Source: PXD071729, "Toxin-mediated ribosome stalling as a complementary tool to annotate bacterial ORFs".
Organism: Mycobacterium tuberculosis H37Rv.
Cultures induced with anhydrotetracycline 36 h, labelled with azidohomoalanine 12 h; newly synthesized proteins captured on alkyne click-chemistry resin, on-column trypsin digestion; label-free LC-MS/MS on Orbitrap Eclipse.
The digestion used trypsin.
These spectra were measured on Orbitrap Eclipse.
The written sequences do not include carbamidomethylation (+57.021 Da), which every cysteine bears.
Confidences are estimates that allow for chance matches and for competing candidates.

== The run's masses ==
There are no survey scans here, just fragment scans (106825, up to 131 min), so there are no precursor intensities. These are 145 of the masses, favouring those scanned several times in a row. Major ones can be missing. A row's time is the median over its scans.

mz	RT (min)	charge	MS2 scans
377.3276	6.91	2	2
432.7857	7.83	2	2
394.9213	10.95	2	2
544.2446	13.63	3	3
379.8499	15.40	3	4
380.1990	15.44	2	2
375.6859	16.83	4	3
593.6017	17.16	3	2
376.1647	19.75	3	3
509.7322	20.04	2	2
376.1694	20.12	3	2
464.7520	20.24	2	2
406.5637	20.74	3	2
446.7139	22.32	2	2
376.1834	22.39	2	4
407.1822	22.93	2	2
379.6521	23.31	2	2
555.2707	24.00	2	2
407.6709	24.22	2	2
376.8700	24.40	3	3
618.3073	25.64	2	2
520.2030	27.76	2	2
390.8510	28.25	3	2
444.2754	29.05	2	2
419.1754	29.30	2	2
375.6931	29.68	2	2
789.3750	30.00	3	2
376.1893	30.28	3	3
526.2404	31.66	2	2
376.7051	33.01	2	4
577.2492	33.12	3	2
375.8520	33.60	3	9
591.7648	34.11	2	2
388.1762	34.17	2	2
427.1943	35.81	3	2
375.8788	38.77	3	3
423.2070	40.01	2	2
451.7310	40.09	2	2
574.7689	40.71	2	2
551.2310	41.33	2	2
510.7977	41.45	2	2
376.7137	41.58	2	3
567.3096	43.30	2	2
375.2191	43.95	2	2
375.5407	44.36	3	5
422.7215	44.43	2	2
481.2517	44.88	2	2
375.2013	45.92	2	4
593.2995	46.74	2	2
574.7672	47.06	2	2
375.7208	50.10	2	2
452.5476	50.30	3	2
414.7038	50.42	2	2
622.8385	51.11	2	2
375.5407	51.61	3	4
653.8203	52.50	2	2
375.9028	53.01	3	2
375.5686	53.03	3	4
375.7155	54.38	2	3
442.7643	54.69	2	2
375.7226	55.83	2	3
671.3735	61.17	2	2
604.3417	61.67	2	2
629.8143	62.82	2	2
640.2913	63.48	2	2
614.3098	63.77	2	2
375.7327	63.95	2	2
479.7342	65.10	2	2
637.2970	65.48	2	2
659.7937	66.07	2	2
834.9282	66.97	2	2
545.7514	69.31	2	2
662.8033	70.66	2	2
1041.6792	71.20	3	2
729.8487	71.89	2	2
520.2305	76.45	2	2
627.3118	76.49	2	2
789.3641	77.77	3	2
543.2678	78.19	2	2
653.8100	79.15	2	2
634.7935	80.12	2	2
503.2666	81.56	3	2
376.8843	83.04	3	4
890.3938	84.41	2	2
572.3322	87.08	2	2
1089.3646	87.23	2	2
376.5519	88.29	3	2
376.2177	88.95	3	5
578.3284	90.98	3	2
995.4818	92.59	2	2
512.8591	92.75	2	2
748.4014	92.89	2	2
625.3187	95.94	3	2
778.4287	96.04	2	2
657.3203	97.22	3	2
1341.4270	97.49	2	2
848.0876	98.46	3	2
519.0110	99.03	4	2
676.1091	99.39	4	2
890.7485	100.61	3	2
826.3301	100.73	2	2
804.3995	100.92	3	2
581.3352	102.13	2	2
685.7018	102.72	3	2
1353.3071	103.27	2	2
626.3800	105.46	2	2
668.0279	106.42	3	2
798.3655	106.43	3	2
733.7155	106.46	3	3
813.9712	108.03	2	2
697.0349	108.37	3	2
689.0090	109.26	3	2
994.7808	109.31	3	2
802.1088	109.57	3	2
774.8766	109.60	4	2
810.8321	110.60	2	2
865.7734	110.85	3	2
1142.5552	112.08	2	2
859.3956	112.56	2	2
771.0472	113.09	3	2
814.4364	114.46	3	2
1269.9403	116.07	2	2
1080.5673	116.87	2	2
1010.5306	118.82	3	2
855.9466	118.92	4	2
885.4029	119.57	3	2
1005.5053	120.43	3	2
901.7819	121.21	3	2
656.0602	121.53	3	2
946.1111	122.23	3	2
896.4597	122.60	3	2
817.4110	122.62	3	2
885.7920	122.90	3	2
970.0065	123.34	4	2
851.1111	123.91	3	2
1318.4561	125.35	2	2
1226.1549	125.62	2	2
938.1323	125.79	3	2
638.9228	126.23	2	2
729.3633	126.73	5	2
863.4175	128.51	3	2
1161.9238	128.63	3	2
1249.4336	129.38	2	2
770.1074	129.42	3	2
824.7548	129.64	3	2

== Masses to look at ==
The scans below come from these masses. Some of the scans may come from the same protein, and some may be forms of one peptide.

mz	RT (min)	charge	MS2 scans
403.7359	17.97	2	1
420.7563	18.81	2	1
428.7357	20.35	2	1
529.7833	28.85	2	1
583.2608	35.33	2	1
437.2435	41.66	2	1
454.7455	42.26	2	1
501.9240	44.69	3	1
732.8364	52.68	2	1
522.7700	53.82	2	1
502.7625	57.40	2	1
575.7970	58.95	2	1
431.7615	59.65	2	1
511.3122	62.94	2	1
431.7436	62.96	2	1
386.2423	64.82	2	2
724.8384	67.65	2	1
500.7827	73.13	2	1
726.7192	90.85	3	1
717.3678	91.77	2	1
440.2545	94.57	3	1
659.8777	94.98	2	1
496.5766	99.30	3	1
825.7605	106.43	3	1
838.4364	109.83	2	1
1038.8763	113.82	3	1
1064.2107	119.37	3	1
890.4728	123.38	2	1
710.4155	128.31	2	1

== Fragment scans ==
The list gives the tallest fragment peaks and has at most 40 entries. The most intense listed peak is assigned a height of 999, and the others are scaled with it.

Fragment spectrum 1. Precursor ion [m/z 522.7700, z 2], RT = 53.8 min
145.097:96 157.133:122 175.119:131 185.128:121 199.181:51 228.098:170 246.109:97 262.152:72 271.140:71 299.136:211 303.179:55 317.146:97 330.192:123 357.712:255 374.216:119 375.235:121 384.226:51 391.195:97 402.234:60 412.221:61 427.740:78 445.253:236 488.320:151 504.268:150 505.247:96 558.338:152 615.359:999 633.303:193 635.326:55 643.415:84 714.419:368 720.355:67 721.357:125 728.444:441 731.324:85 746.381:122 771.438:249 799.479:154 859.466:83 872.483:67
Peptide: GDTGPELLSR
ID confidence: high, 99%
Alternative assignments: nothing close
From: Uncharacterized protein Rv2242 (Rv2242, P9WPH5)
Marked peaks: y1 = 175.119; y2 = 262.152; y3 = 375.235; y4 = 488.320; y6 = 714.419; y6++ = 357.712; y7 = 771.438; y8 = 872.483; y8-H2O++ = 427.740; a3 = 246.109
Looks chimeric with: SGTALGLAAAGR [z=2] - y3 = 303.179; b4 = 317.146; y4 = 374.216; y5 = 445.253; y6 = 558.338; y7 = 615.359; y8 = 728.444; y9 = 799.479

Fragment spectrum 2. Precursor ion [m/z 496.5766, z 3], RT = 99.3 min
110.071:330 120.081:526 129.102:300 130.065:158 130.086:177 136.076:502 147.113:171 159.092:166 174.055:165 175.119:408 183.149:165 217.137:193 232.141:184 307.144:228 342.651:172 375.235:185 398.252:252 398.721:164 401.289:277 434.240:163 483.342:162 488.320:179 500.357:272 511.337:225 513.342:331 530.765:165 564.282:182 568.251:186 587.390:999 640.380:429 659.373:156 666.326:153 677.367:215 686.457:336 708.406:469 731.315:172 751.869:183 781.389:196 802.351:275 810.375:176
Peptide: HLDCWVLGTVCK
ID confidence: fairly high, 90%
Alternative assignments: nothing close
From: Phosphoribosylformylglycinamidine cyclo-ligase (purM, I6Y4V6)
Marked peaks: y1 = 147.113; y2 = 307.144; y5 = 564.282; y6 = 677.367; y1-H2O = 129.102; y1-NH3 = 130.086; immonium H = 110.071; immonium W = 159.092

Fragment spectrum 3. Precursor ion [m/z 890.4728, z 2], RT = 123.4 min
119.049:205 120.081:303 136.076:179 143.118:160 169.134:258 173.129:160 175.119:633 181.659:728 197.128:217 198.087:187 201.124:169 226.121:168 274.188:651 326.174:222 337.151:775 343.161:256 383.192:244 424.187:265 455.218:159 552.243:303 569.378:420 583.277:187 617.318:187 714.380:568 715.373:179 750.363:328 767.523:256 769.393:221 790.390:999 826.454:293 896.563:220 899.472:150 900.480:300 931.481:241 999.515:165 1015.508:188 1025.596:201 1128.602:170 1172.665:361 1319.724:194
Peptide: VTMEFFEEVVPLLAR
ID confidence: high, 99%
Alternative assignments: nothing close
From: Uncharacterized protein Rv2242 (Rv2242, P9WPH5)
Marked peaks: y1 = 175.119; y5 = 569.378; y7 = 767.523; y8 = 896.563; y9 = 1025.596; y10 = 1172.665; y11 = 1319.724; b2 = 201.124; a2 = 173.129; int EFF = 424.187; immonium F = 120.081

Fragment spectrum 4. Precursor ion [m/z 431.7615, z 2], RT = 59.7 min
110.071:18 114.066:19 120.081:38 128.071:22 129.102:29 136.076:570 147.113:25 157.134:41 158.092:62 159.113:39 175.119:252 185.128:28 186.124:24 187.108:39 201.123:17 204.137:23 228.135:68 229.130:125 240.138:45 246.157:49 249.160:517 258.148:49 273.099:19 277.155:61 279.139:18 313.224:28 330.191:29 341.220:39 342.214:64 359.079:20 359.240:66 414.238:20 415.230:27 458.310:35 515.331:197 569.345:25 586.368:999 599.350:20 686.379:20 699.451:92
Peptide: YIAGVLAR
ID confidence: high, 99%
Alternative assignments: nothing close
From: DNA primase (dnaG, P9WNW1)
Marked peaks: y1 = 175.119; y2 = 246.157; y3 = 359.240; y4 = 458.310; y5 = 515.331; y6 = 586.368; y7 = 699.451; b2 = 277.155; y1-NH3 = 158.092; y2-NH3 = 229.130; y3-NH3 = 342.214; y6-NH3 = 569.345; b6-H2O = 599.350; a2 = 249.160; int IA-CO = 157.134; int IA = 185.128; int AGV = 228.135; int IAGV = 341.220; immonium Y = 136.076

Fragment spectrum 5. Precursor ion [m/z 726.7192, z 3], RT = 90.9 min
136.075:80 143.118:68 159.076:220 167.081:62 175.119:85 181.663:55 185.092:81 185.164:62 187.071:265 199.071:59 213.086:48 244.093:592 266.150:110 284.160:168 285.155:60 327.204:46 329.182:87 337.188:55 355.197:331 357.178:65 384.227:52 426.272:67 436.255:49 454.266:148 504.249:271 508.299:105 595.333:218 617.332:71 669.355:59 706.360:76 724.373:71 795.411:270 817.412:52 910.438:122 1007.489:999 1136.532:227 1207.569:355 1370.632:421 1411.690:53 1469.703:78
Peptide: GVQVIAAQPAASAAVHNAEFAR
ID confidence: low, 60%
Alternative assignments: anything else, low, 40%
From: M23ase beta-sheet core domain-containing protein (Rv0950c, P71560), if the peptide is right
Marked peaks: y1 = 175.119; y14 = 1411.690; y14++ = 706.360; b3 = 285.155; b4 = 384.227; y4-H2O = 504.249
Looks chimeric with: DAGLPSVAVYAEPDAESPHVR [z=3] - b2 = 187.071; b3 = 244.093; b4 = 357.178; y4 = 508.299; y5 = 595.333; y6 = 724.373; y7 = 795.411; y8 = 910.438; y9 = 1007.489; y10 = 1136.532; y11 = 1207.569; y12 = 1370.632; y13 = 1469.703

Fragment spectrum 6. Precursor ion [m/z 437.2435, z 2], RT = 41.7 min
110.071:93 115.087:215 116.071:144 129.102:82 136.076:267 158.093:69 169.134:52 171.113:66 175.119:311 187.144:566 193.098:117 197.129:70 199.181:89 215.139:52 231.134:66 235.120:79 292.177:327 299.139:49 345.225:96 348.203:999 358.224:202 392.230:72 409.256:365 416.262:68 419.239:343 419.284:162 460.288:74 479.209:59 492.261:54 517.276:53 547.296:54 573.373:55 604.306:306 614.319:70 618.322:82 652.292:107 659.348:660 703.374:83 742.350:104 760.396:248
Peptide: TIGGEALGR
ID confidence: fairly high, 85%
Alternative assignments: LGVGSDAVR, very low, 10%
Another sequence also explains some of the peaks.
From: Uncharacterized protein Rv2305 (Rv2305, P9WLD1)
Marked peaks for the first candidate: y1 = 175.119; y3 = 345.225; y4 = 416.262; y7 = 659.348; b2 = 215.139; y1-NH3 = 158.093; b2-H2O = 197.129; a2 = 187.144

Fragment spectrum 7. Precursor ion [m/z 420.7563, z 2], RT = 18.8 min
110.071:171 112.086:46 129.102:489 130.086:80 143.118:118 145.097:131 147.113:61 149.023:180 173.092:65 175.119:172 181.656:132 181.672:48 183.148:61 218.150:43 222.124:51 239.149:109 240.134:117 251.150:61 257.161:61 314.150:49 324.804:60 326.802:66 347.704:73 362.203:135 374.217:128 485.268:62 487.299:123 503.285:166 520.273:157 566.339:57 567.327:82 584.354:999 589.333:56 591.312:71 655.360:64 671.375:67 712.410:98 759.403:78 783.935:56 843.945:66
Peptide: KQPIGAAR
ID confidence: high, 99%
Alternative assignments: nothing close
From: M23ase beta-sheet core domain-containing protein (Rv0950c, P71560)
Marked peaks: y1 = 175.119; y4 = 374.217; y5 = 487.299; y6 = 584.354; y7 = 712.410; b2 = 257.161; y6-NH3 = 567.327; b2-H2O = 239.149; b2-NH3 = 240.134; immonium R-NH3 = 112.086

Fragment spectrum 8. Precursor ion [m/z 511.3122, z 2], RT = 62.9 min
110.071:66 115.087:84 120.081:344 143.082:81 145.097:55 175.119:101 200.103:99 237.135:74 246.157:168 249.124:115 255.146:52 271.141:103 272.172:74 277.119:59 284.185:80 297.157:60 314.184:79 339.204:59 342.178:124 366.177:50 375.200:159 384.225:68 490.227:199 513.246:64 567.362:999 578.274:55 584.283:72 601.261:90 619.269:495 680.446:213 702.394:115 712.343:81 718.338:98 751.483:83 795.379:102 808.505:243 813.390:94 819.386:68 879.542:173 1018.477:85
Peptide: AAAGALPVVPR
ID confidence: high, 99%
Alternative assignments: nothing close
From: 3-hydroxyacyl-thioester dehydratase X (htdX, O53664)
Marked peaks: y1 = 175.119; y2 = 272.172; y5 = 567.362; y5++ = 284.185; y6 = 680.446; y7 = 751.483; y8 = 808.505; y9 = 879.542; b2 = 143.082; b4 = 271.141; b5 = 342.178; y2-NH3 = 255.146; a2 = 115.087; a5 = 314.184; int AAG = 200.103; int GALP = 339.204
Looks chimeric with: FEVHAQTVEDEAR [z=3] - y2 = 246.157; b2 = 277.119; y3 = 375.200; y4 = 490.227; b4 = 513.246; b5 = 584.283; y5 = 619.269; b6 = 712.343; y6 = 718.338; b7 = 813.390; y7 = 819.386; y9 = 1018.477

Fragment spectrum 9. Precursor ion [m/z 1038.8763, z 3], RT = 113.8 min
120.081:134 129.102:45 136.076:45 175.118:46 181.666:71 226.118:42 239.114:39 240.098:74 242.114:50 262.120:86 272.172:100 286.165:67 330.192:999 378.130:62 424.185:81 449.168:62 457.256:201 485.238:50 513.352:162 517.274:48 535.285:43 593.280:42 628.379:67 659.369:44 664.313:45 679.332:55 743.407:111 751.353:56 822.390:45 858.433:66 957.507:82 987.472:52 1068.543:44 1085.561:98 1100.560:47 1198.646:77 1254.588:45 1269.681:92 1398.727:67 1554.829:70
Peptide: QQTTSTVTSALISELGVEAIQVDDDKLPR
ID confidence: fairly high, 90%
Alternative assignments: nothing close
From: DNA primase (dnaG, P9WNW1)
Marked peaks: y1 = 175.118; y2 = 272.172; y4 = 513.352; y5 = 628.379; y6 = 743.407; y7 = 858.433; y8 = 957.507; y9 = 1085.561; y10 = 1198.646; y11 = 1269.681; y12 = 1398.727; y14 = 1554.829; y9-NH3 = 1068.543; b2-H2O = 239.114; b2-NH3 = 240.098; b10-H2O = 987.472; b11-H2O = 1100.560

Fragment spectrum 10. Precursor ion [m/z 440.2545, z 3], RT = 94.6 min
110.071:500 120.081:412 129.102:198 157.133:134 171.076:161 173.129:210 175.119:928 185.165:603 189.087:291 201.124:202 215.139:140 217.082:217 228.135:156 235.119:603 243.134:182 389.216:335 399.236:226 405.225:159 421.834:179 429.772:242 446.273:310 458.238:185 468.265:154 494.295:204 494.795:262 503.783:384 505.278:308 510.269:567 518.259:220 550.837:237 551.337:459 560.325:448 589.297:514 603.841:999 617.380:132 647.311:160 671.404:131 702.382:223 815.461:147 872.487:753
Peptide: VIPHGLIAEVDR
ID confidence: high, 99%
Alternative assignments: nothing close
From: Phosphoribosylformylglycinamidine cyclo-ligase (purM, I6Y4V6)
Marked peaks: y1 = 175.119; y3 = 389.216; y4 = 518.259; y5 = 589.297; y6 = 702.382; y7 = 815.461; y8 = 872.487; y9++ = 505.278; b6 = 617.380; a2 = 185.165; int IPHG = 405.225; immonium H = 110.071

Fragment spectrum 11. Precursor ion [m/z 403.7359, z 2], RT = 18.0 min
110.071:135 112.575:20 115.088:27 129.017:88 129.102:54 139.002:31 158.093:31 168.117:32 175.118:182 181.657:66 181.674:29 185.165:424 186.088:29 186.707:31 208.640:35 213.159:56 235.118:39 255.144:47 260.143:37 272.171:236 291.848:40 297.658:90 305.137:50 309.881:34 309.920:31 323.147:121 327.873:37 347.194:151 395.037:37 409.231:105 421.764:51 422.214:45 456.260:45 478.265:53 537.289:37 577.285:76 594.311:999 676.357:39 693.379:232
Peptide: LVGQHPR
ID confidence: high, 99%
Alternative assignments: nothing close
From: Phosphoribosylformylglycinamidine cyclo-ligase (purM, I6Y4V6)
Marked peaks: y1 = 175.118; y2 = 272.171; y3 = 409.231; y4 = 537.289; y5 = 594.311; y5++ = 297.658; y6 = 693.379; y6++ = 347.194; b2 = 213.159; y1-NH3 = 158.093; y2-NH3 = 255.144; y5-NH3 = 577.285; y6-NH3 = 676.357; a2 = 185.165; int GQ = 186.088; int HP = 235.118; int GQH = 323.147; int VGQH = 422.214; immonium H = 110.071

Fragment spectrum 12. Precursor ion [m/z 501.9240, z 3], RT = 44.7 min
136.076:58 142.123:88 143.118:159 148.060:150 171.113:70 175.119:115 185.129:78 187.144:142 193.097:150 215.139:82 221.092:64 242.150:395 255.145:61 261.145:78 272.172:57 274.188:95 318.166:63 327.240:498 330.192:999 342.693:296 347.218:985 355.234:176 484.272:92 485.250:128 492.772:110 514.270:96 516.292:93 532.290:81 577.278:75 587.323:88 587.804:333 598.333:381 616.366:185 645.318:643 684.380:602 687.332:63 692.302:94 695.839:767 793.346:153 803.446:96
Peptide: ITDFTGRDPTQPR
ID confidence: high, 99%
Alternative assignments: nothing close
From: Uncharacterized protein Rv2242 (Rv2242, P9WPH5)
Marked peaks: y1 = 175.119; y2 = 272.172; y5 = 598.333; y9++ = 514.270; y10++ = 587.804; y11++ = 645.318; y12++ = 695.839; b2 = 215.139; y2-NH3 = 255.145; y12-NH3++ = 687.332; a2 = 187.144

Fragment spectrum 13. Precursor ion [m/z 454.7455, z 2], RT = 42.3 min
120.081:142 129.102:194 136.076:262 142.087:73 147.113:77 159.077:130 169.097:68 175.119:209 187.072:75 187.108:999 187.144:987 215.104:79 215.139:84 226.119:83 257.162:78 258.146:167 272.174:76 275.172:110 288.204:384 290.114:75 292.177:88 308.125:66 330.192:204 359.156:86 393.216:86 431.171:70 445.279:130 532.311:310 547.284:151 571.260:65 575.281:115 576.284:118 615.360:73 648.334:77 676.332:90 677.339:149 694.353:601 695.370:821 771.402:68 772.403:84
Peptide: TLFNNTAK
ID confidence: fairly high, 90%
Alternative assignments: nothing close
From: Probable diacyglycerol O-acyltransferase Tgs4 (tgs4, P9WKC3)
Marked peaks: y1 = 147.113; y5 = 547.284; y6 = 694.353; b2 = 215.139; y1-H2O = 129.102; y6-H2O = 676.332; a2 = 187.144; immonium F = 120.081

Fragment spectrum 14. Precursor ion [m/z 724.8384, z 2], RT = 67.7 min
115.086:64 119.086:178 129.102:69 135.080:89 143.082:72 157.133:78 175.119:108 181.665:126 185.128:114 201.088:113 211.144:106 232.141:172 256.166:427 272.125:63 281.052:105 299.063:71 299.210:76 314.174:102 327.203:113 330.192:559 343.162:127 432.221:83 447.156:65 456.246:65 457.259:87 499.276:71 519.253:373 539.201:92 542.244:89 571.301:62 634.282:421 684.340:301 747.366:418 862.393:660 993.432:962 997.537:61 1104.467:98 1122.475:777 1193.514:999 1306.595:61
Peptide: AAIAEMDLDSAEGR
ID confidence: high, 99%
Alternative assignments: nothing close
From: DNA primase (dnaG, P9WNW1)
Marked peaks: y1 = 175.119; y2 = 232.141; y4 = 432.221; y5 = 519.253; y6 = 634.282; y7 = 747.366; y8 = 862.393; y9 = 993.432; y10 = 1122.475; y11 = 1193.514; y12 = 1306.595; b2 = 143.082; b3 = 256.166; b4 = 327.203; b5 = 456.246; y10-H2O = 1104.467; a2 = 115.086; a4 = 299.210; int AI-CO = 157.133; int AI = 185.128; int AE = 201.088; int IAE = 314.174; int AEMD = 447.156

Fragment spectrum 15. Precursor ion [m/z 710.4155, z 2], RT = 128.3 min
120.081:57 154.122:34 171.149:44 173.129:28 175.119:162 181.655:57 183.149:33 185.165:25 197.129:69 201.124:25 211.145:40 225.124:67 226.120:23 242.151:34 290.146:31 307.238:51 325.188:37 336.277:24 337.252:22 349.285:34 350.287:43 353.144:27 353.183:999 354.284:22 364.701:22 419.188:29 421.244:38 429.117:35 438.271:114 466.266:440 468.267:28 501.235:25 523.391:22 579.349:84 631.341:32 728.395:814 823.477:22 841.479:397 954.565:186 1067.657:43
Peptide: (pyro)-QLQLLLPLVEDR
ID confidence: high, 99%
Alternative assignments: nothing close
From: Uncharacterized protein Rv2305 (Rv2305, P9WLD1)
Marked peaks: y1 = 175.119; y2 = 290.146; y3 = 419.188; y5 = 631.341; y6 = 728.395; y6++ = 364.701; y7 = 841.479; y7++ = 421.244; y8 = 954.565; y9 = 1067.657; b2 = 225.124; b3 = 353.183; b4 = 466.266; b5 = 579.349; y4-NH3 = 501.235; a2 = 197.129; a3 = 325.188; a4 = 438.271; int LP-CO = 183.149; int LP = 211.145; int LQ = 242.151

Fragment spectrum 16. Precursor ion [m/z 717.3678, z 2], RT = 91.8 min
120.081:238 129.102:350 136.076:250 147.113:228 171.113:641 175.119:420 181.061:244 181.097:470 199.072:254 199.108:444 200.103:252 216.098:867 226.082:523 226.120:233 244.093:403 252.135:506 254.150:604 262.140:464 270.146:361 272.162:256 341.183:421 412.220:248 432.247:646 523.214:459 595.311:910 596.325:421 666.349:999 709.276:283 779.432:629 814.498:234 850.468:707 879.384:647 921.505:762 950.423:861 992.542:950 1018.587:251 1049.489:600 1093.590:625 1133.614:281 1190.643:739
Peptide: LSAIVAGIADGCMR
ID confidence: high, 99%
Alternative assignments: nothing close
From: Phosphoribosylformylglycinamidine cyclo-ligase (purM, I6Y4V6)
Marked peaks: y1 = 175.119; y4 = 523.214; y6 = 709.276; y8 = 879.384; y9 = 950.423; y10 = 1049.489; b3 = 272.162; b3-H2O = 254.150; int ADG = 244.093

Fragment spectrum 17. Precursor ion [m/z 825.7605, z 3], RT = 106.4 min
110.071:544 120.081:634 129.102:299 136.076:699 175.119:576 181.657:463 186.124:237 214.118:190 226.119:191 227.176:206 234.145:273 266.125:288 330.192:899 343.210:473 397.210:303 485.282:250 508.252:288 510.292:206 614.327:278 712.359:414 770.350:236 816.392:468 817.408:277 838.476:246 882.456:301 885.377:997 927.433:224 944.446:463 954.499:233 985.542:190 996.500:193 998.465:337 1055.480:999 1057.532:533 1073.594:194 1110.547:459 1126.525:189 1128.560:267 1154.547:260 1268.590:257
Peptide: LLAANAAAAAFYAQALQSDEAAPAR
ID confidence: fairly high, 90%
Alternative assignments: nothing close
From: DNA primase (dnaG, P9WNW1)
Marked peaks: y1 = 175.119; y3 = 343.210; y5 = 485.282; y6 = 614.327; y8 = 816.392; y9 = 944.446; y10 = 1057.532; y11 = 1128.560; b2 = 227.176; b10 = 838.476; b11 = 985.542; y11-H2O = 1110.547; int AAA = 214.118; immonium F = 120.081; immonium Y = 136.076
Looks chimeric with: HQELFDDLGVNVNNGLSDLYSK [z=3] - y2 = 234.145; b2 = 266.125; y3 = 397.210; b4 = 508.252; y4 = 510.292; b6 = 770.350; y8 = 882.456; b7 = 885.377; y9 = 996.500; b8 = 998.465; b9 = 1055.480; b10 = 1154.547; b11 = 1268.590

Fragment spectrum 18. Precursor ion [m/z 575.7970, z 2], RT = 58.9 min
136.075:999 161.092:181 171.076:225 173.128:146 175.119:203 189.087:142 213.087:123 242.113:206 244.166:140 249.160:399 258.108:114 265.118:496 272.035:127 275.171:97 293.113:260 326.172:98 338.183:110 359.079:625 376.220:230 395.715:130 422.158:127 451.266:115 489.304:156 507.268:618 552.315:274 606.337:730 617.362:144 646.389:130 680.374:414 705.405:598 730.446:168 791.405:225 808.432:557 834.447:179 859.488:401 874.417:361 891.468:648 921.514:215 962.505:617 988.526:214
Peptide: TSAGEVVGFGAR
ID confidence: high, 99%
Alternative assignments: nothing close
From: DNA primase (dnaG, P9WNW1)
Marked peaks: y1 = 175.119; y5 = 507.268; y6 = 606.337; y7 = 705.405; y8 = 834.447; y9 = 891.468; y10 = 962.505; b2 = 189.087; b2-H2O = 171.076; b3-H2O = 242.113; a2 = 161.092; int AGE = 258.108
Looks chimeric with: ETIQQTLYR [z=2] - y2 = 338.183; y3 = 451.266; y4 = 552.315; y5 = 680.374; y6 = 808.432; y7 = 921.514

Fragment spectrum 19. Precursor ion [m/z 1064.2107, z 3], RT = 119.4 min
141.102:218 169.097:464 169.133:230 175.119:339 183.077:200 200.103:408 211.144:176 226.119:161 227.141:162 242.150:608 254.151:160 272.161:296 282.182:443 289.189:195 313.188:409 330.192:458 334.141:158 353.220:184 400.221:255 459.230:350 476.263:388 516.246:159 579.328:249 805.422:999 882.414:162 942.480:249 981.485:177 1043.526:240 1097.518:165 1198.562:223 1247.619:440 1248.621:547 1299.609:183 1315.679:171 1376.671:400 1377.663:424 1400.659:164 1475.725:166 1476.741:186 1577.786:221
Peptide: SALQYPALAGPVFDALTVEGFTHPEYAAVR
ID confidence: fairly high, 90%
Alternative assignments: nothing close
From: DNA primase (dnaG, P9WNW1)
Marked peaks: y1 = 175.119; y5 = 579.328; y7 = 805.422; y8 = 942.480; y9 = 1043.526; y11 = 1247.619; y12 = 1376.671; y13 = 1475.725; b3 = 272.161; b4 = 400.221; b3-H2O = 254.151; int AGP = 226.119; int LAG = 242.150; int PAL = 282.182; int FDA = 334.141; int PALA = 353.220; y11 M+1 = 1248.621; y12 M+1 = 1377.663; y13 M+1 = 1476.741
Looks chimeric with: AQLAPLVFEGTSFGGALMTTTDVENYPGFR [z=3] - b2 = 200.103; b3 = 313.188; y4 = 476.263; y7 = 882.414; y8 = 981.485

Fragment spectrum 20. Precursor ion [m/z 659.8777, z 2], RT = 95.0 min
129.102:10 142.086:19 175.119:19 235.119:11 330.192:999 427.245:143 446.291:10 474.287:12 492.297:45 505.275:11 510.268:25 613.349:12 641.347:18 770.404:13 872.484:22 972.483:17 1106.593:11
Same neutral mass as scan 10, in a different charge state and at about the same time. The peaks in common include that scan's y1, y8 and y9++.
Peptide: VIPHGLIAEVDR
ID confidence: fairly high, 90%
Alternative assignments: nothing close
From: Phosphoribosylformylglycinamidine cyclo-ligase (purM, I6Y4V6)
Marked peaks: y1 = 175.119; y8 = 872.484; y9++ = 505.275; y10 = 1106.593

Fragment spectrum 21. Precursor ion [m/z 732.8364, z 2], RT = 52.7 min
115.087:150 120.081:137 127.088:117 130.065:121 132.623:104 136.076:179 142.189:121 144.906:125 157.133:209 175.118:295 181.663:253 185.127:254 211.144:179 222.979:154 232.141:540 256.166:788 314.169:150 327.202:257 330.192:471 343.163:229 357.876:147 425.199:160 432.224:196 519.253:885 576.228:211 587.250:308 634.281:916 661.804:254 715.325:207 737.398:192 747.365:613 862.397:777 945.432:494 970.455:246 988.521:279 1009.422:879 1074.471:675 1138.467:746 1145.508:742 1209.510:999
Relative to scan 14, the neutral mass is about 16.00 Da heavier. Shared peaks include scan 14's b4, y1, y2, y4, y5, y6, y7 and y8. Moved by the same mass: that scan's y9 to 1009.422, y10 to 1138.467, y11 to 1209.510.
Peptide: AAIAEM(ox)DLDSAEGR
ID confidence: high, 99%
Alternative assignments: nothing close
From: DNA primase (dnaG, P9WNW1)
Marked peaks: y1 = 175.118; y2 = 232.141; y4 = 432.224; y5 = 519.253; y6 = 634.281; y7 = 747.365; y8 = 862.397; y9 = 1009.422; y10 = 1138.467; y11 = 1209.510; y12++ = 661.804; b3 = 256.166; b4 = 327.202; y9-CH4SO = 945.432; y10-CH4SO = 1074.471; y11-CH4SO = 1145.508; a2 = 115.087; int AI-CO = 157.133; int AI = 185.127

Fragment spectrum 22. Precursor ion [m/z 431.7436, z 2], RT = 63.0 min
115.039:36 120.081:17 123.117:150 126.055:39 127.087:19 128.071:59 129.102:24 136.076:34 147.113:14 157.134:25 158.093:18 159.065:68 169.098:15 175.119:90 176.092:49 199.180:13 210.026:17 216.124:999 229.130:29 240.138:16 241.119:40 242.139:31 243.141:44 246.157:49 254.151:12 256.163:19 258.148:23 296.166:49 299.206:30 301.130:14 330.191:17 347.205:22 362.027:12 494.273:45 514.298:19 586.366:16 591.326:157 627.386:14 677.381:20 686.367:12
Peptide: ASLPFTAR
ID confidence: high, 99%
Alternative assignments: nothing close
From: Probable diacyglycerol O-acyltransferase Tgs4 (tgs4, P9WKC3)
Marked peaks: y1 = 175.119; y2 = 246.157; y3 = 347.205; y4 = 494.273; y5 = 591.326; y5++ = 296.166; y1-NH3 = 158.093; y2-NH3 = 229.130; b3-H2O = 254.151; immonium F = 120.081

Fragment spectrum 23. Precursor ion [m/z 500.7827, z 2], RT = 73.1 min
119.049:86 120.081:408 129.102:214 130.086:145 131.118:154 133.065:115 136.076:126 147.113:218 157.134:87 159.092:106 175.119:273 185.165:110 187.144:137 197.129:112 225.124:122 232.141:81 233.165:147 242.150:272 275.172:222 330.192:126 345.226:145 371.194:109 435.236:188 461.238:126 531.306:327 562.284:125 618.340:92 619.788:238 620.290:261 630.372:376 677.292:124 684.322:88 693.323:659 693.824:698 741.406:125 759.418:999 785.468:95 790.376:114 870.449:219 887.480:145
Peptide: LQEVWLGR
ID confidence: high, 99%
Alternative assignments: nothing close
From: DNA primase (dnaG, P9WNW1)
Marked peaks: y1 = 175.119; y2 = 232.141; y3 = 345.226; y4 = 531.306; y5 = 630.372; y6 = 759.418; y7 = 887.480; b2 = 242.150; b3 = 371.194; y6-H2O = 741.406; y7-NH3 = 870.449; y7-H2O++ = 435.236; b2-NH3 = 225.124; immonium W = 159.092
Looks chimeric with: IFEREDFTGEGAK [z=3] - y1 = 147.113; y3 = 275.172; y5 = 461.238; y6 = 562.284; b6 = 790.376

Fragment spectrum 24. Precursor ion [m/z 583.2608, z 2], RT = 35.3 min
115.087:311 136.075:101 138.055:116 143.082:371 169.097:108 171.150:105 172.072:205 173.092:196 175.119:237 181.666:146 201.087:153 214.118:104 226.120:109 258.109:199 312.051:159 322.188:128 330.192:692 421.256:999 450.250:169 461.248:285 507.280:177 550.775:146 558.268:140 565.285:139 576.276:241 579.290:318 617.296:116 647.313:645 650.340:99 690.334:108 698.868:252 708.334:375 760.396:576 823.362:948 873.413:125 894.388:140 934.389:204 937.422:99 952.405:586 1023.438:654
Peptide: AAAEDEEQFR
ID confidence: high, 99%
Alternative assignments: nothing close
From: Probable acyl-CoA dehydrogenase FadE22 (fadE22, I6X654)
Marked peaks: y1 = 175.119; y2 = 322.188; y3 = 450.250; y4 = 579.290; y5 = 708.334; y6 = 823.362; y7 = 952.405; y8 = 1023.438; b2 = 143.082; b3 = 214.118; y7-H2O = 934.389; a2 = 115.087; int AE-CO = 173.092; int AE = 201.087
Looks chimeric with: ADAM(ox)LADAQSR [z=2] - b3 = 258.109; y4 = 461.248; y5 = 576.276; y6 = 647.313; y7 = 760.396

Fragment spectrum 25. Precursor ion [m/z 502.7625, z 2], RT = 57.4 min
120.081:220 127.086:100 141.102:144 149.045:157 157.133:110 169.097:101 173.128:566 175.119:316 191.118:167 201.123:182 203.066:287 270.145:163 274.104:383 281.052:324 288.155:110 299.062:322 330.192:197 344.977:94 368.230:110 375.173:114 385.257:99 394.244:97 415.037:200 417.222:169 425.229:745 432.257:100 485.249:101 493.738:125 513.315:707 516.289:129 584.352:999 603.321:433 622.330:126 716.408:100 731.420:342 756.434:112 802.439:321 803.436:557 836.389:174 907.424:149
Peptide: SDAFAGAPIR
ID confidence: high, 99%
Alternative assignments: nothing close
From: Probable acyl-CoA dehydrogenase FadE22 (fadE22, I6X654)
Marked peaks: y1 = 175.119; y3 = 385.257; y5 = 513.315; y6 = 584.352; y7 = 731.420; b2 = 203.066; b3 = 274.104; y3-NH3 = 368.230; immonium F = 120.081

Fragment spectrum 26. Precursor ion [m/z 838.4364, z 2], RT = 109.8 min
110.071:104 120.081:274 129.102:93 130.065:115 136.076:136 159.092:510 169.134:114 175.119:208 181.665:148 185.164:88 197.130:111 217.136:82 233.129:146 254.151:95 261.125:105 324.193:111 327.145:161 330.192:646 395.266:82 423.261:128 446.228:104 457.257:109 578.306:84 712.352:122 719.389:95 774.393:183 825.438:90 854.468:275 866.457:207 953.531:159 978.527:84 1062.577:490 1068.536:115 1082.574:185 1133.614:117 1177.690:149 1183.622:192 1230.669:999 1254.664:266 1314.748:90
Peptide: GTWTPAPVFTMIAQR
ID confidence: fairly high, 90%
Alternative assignments: nothing close
From: Phosphoribosylformylglycinamidine cyclo-ligase (purM, I6Y4V6)
Marked peaks: y1 = 175.119; y6 = 719.389; y7 = 866.457; y9 = 1062.577; y10 = 1133.614; y11 = 1230.669; b3-H2O = 327.145; int PV-CO = 169.134; int PV = 197.130; immonium F = 120.081; immonium W = 159.092

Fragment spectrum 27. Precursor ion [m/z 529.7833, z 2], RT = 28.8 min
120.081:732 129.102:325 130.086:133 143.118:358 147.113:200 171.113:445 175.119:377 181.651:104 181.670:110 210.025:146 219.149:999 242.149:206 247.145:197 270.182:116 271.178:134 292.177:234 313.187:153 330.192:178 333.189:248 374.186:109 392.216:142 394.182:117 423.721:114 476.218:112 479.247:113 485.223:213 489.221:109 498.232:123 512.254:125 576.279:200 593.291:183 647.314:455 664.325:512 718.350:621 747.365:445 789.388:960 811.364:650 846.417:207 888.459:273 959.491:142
Peptide: VAVAAAQDGTR
ID confidence: high, 99%
Alternative assignments: nothing close
From: Mycobactin import ATP-binding/permease protein IrtA (irtA, P9WQJ9)
Marked peaks: y1 = 175.119; y3 = 333.189; y5 = 576.279; y6 = 647.314; y7 = 718.350; y8 = 789.388; y9 = 888.459; y10 = 959.491; b2 = 171.113; b3 = 270.182; a2 = 143.118; int AVA = 242.149; int AVAA = 313.187
Looks chimeric with: FVM(ox)ANSSASK [z=2] - y1 = 147.113; b2 = 247.145; y4 = 392.216; b3 = 394.182; y5 = 479.247; y6 = 593.291; y7 = 664.325; y8 = 811.364

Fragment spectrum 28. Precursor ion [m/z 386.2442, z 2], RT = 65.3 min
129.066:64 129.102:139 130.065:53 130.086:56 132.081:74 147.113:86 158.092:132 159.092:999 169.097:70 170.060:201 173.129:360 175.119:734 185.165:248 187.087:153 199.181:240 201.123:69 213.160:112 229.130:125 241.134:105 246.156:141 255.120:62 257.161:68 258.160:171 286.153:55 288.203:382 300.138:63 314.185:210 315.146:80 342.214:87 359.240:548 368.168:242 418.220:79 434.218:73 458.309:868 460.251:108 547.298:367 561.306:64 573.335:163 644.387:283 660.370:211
Peptide: VLPAMLK
ID confidence: fairly high, 85%
Alternative assignments: anything else, very low, 15%
From: Uncharacterized protein Rv2305 (Rv2305, P9WLD1)
Marked peaks: y1 = 147.113; b2 = 213.160; y1-H2O = 129.102; y1-NH3 = 130.086; a2 = 185.165
Looks chimeric with: GAWVLAR [z=2] - b2 = 129.066; y1 = 175.119; y2 = 246.156; b3 = 315.146; y3 = 359.240; y4 = 458.309; y5 = 644.387

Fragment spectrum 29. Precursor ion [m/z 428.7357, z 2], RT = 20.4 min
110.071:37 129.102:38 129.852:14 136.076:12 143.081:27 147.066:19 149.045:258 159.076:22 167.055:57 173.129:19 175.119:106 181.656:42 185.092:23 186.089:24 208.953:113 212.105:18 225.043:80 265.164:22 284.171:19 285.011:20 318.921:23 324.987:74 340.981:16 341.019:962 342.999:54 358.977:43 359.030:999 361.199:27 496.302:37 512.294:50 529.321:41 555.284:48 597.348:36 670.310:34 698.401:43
Peptide: TGTTALHR
ID confidence: fairly high, 90%
Alternative assignments: nothing close
From: Sulfotransferase (Rv3529c, I6YCC4)
Marked peaks: y1 = 175.119; y4 = 496.302; y5 = 597.348; y6 = 698.401; b2 = 159.076; immonium H = 110.071

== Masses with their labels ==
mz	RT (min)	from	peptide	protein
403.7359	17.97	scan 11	LVGQHPR	purM
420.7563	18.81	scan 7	KQPIGAAR	M23ase beta-sheet core domain-containing protein (P71560)
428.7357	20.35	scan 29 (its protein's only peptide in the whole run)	TGTTALHR	Sulfotransferase (I6YCC4) (rests on one peptide)
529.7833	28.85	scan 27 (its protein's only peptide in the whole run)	VAVAAAQDGTR	irtA (rests on one peptide)
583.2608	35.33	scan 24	AAAEDEEQFR	fadE22
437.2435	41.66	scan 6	TIGGEALGR	Rv2305
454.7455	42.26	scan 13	TLFNNTAK	tgs4
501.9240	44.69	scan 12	ITDFTGRDPTQPR	Rv2242
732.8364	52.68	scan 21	AAIAEM(ox)DLDSAEGR	dnaG
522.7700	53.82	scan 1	GDTGPELLSR	Rv2242
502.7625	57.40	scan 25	SDAFAGAPIR	fadE22
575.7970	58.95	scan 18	TSAGEVVGFGAR	dnaG
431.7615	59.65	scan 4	YIAGVLAR	dnaG
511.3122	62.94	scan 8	AAAGALPVVPR	htdX
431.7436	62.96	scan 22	ASLPFTAR	tgs4
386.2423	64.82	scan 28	VLPAMLK	Rv2305
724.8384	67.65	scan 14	AAIAEMDLDSAEGR	dnaG
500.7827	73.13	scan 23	LQEVWLGR	dnaG
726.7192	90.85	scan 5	GVQVIAAQPAASAAVHNAEFAR (uncertain)	M23ase beta-sheet core domain-containing protein (P71560), if the peptide is right
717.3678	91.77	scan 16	LSAIVAGIADGCMR	purM
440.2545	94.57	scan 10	VIPHGLIAEVDR	purM
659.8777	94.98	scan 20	VIPHGLIAEVDR	purM
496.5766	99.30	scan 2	HLDCWVLGTVCK	purM
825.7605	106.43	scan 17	LLAANAAAAAFYAQALQSDEAAPAR	dnaG
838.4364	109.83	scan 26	GTWTPAPVFTMIAQR	purM
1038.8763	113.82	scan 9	QQTTSTVTSALISELGVEAIQVDDDKLPR	dnaG
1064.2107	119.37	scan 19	SALQYPALAGPVFDALTVEGFTHPEYAAVR	dnaG
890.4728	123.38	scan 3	VTMEFFEEVVPLLAR	Rv2242
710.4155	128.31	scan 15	(pyro)-QLQLLLPLVEDR	Rv2305

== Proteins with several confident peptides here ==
- Scans 1, 3 and 12: 3 peptides of Uncharacterized protein Rv2242 (Rv2242, P9WPH5). These scans cover residues 114-128, 180-189 and 382-394 of its 414 residues.
- Scans 2, 10, 11, 16, 20 and 26: 5 peptides of Phosphoribosylformylglycinamidine cyclo-ligase (purM, I6Y4V6). These scans cover residues 129-142, 272-298, 336-347 and 357-363 of its 364 residues.
- Scans 4, 9, 14, 17, 18, 19, 21 and 23: 7 peptides of DNA primase (dnaG, P9WNW1). These scans cover residues 117-141, 210-221, 382-395, 493-522 and 546-590 of its 639 residues.
- Scans 6, 15 and 28: 3 peptides of Uncharacterized protein Rv2305 (Rv2305, P9WLD1). These scans cover residues 329-335, 337-348 and 410-418 of its 429 residues.
- Scans 13 and 22: 2 peptides of Probable diacyglycerol O-acyltransferase Tgs4 (tgs4, P9WKC3). These scans cover residues 226-233 and 235-242 of its 474 residues.
- Scans 24 and 25: 2 peptides of Probable acyl-CoA dehydrogenase FadE22 (fadE22, I6X654). These scans cover residues 273-282 and 606-615 of its 721 residues.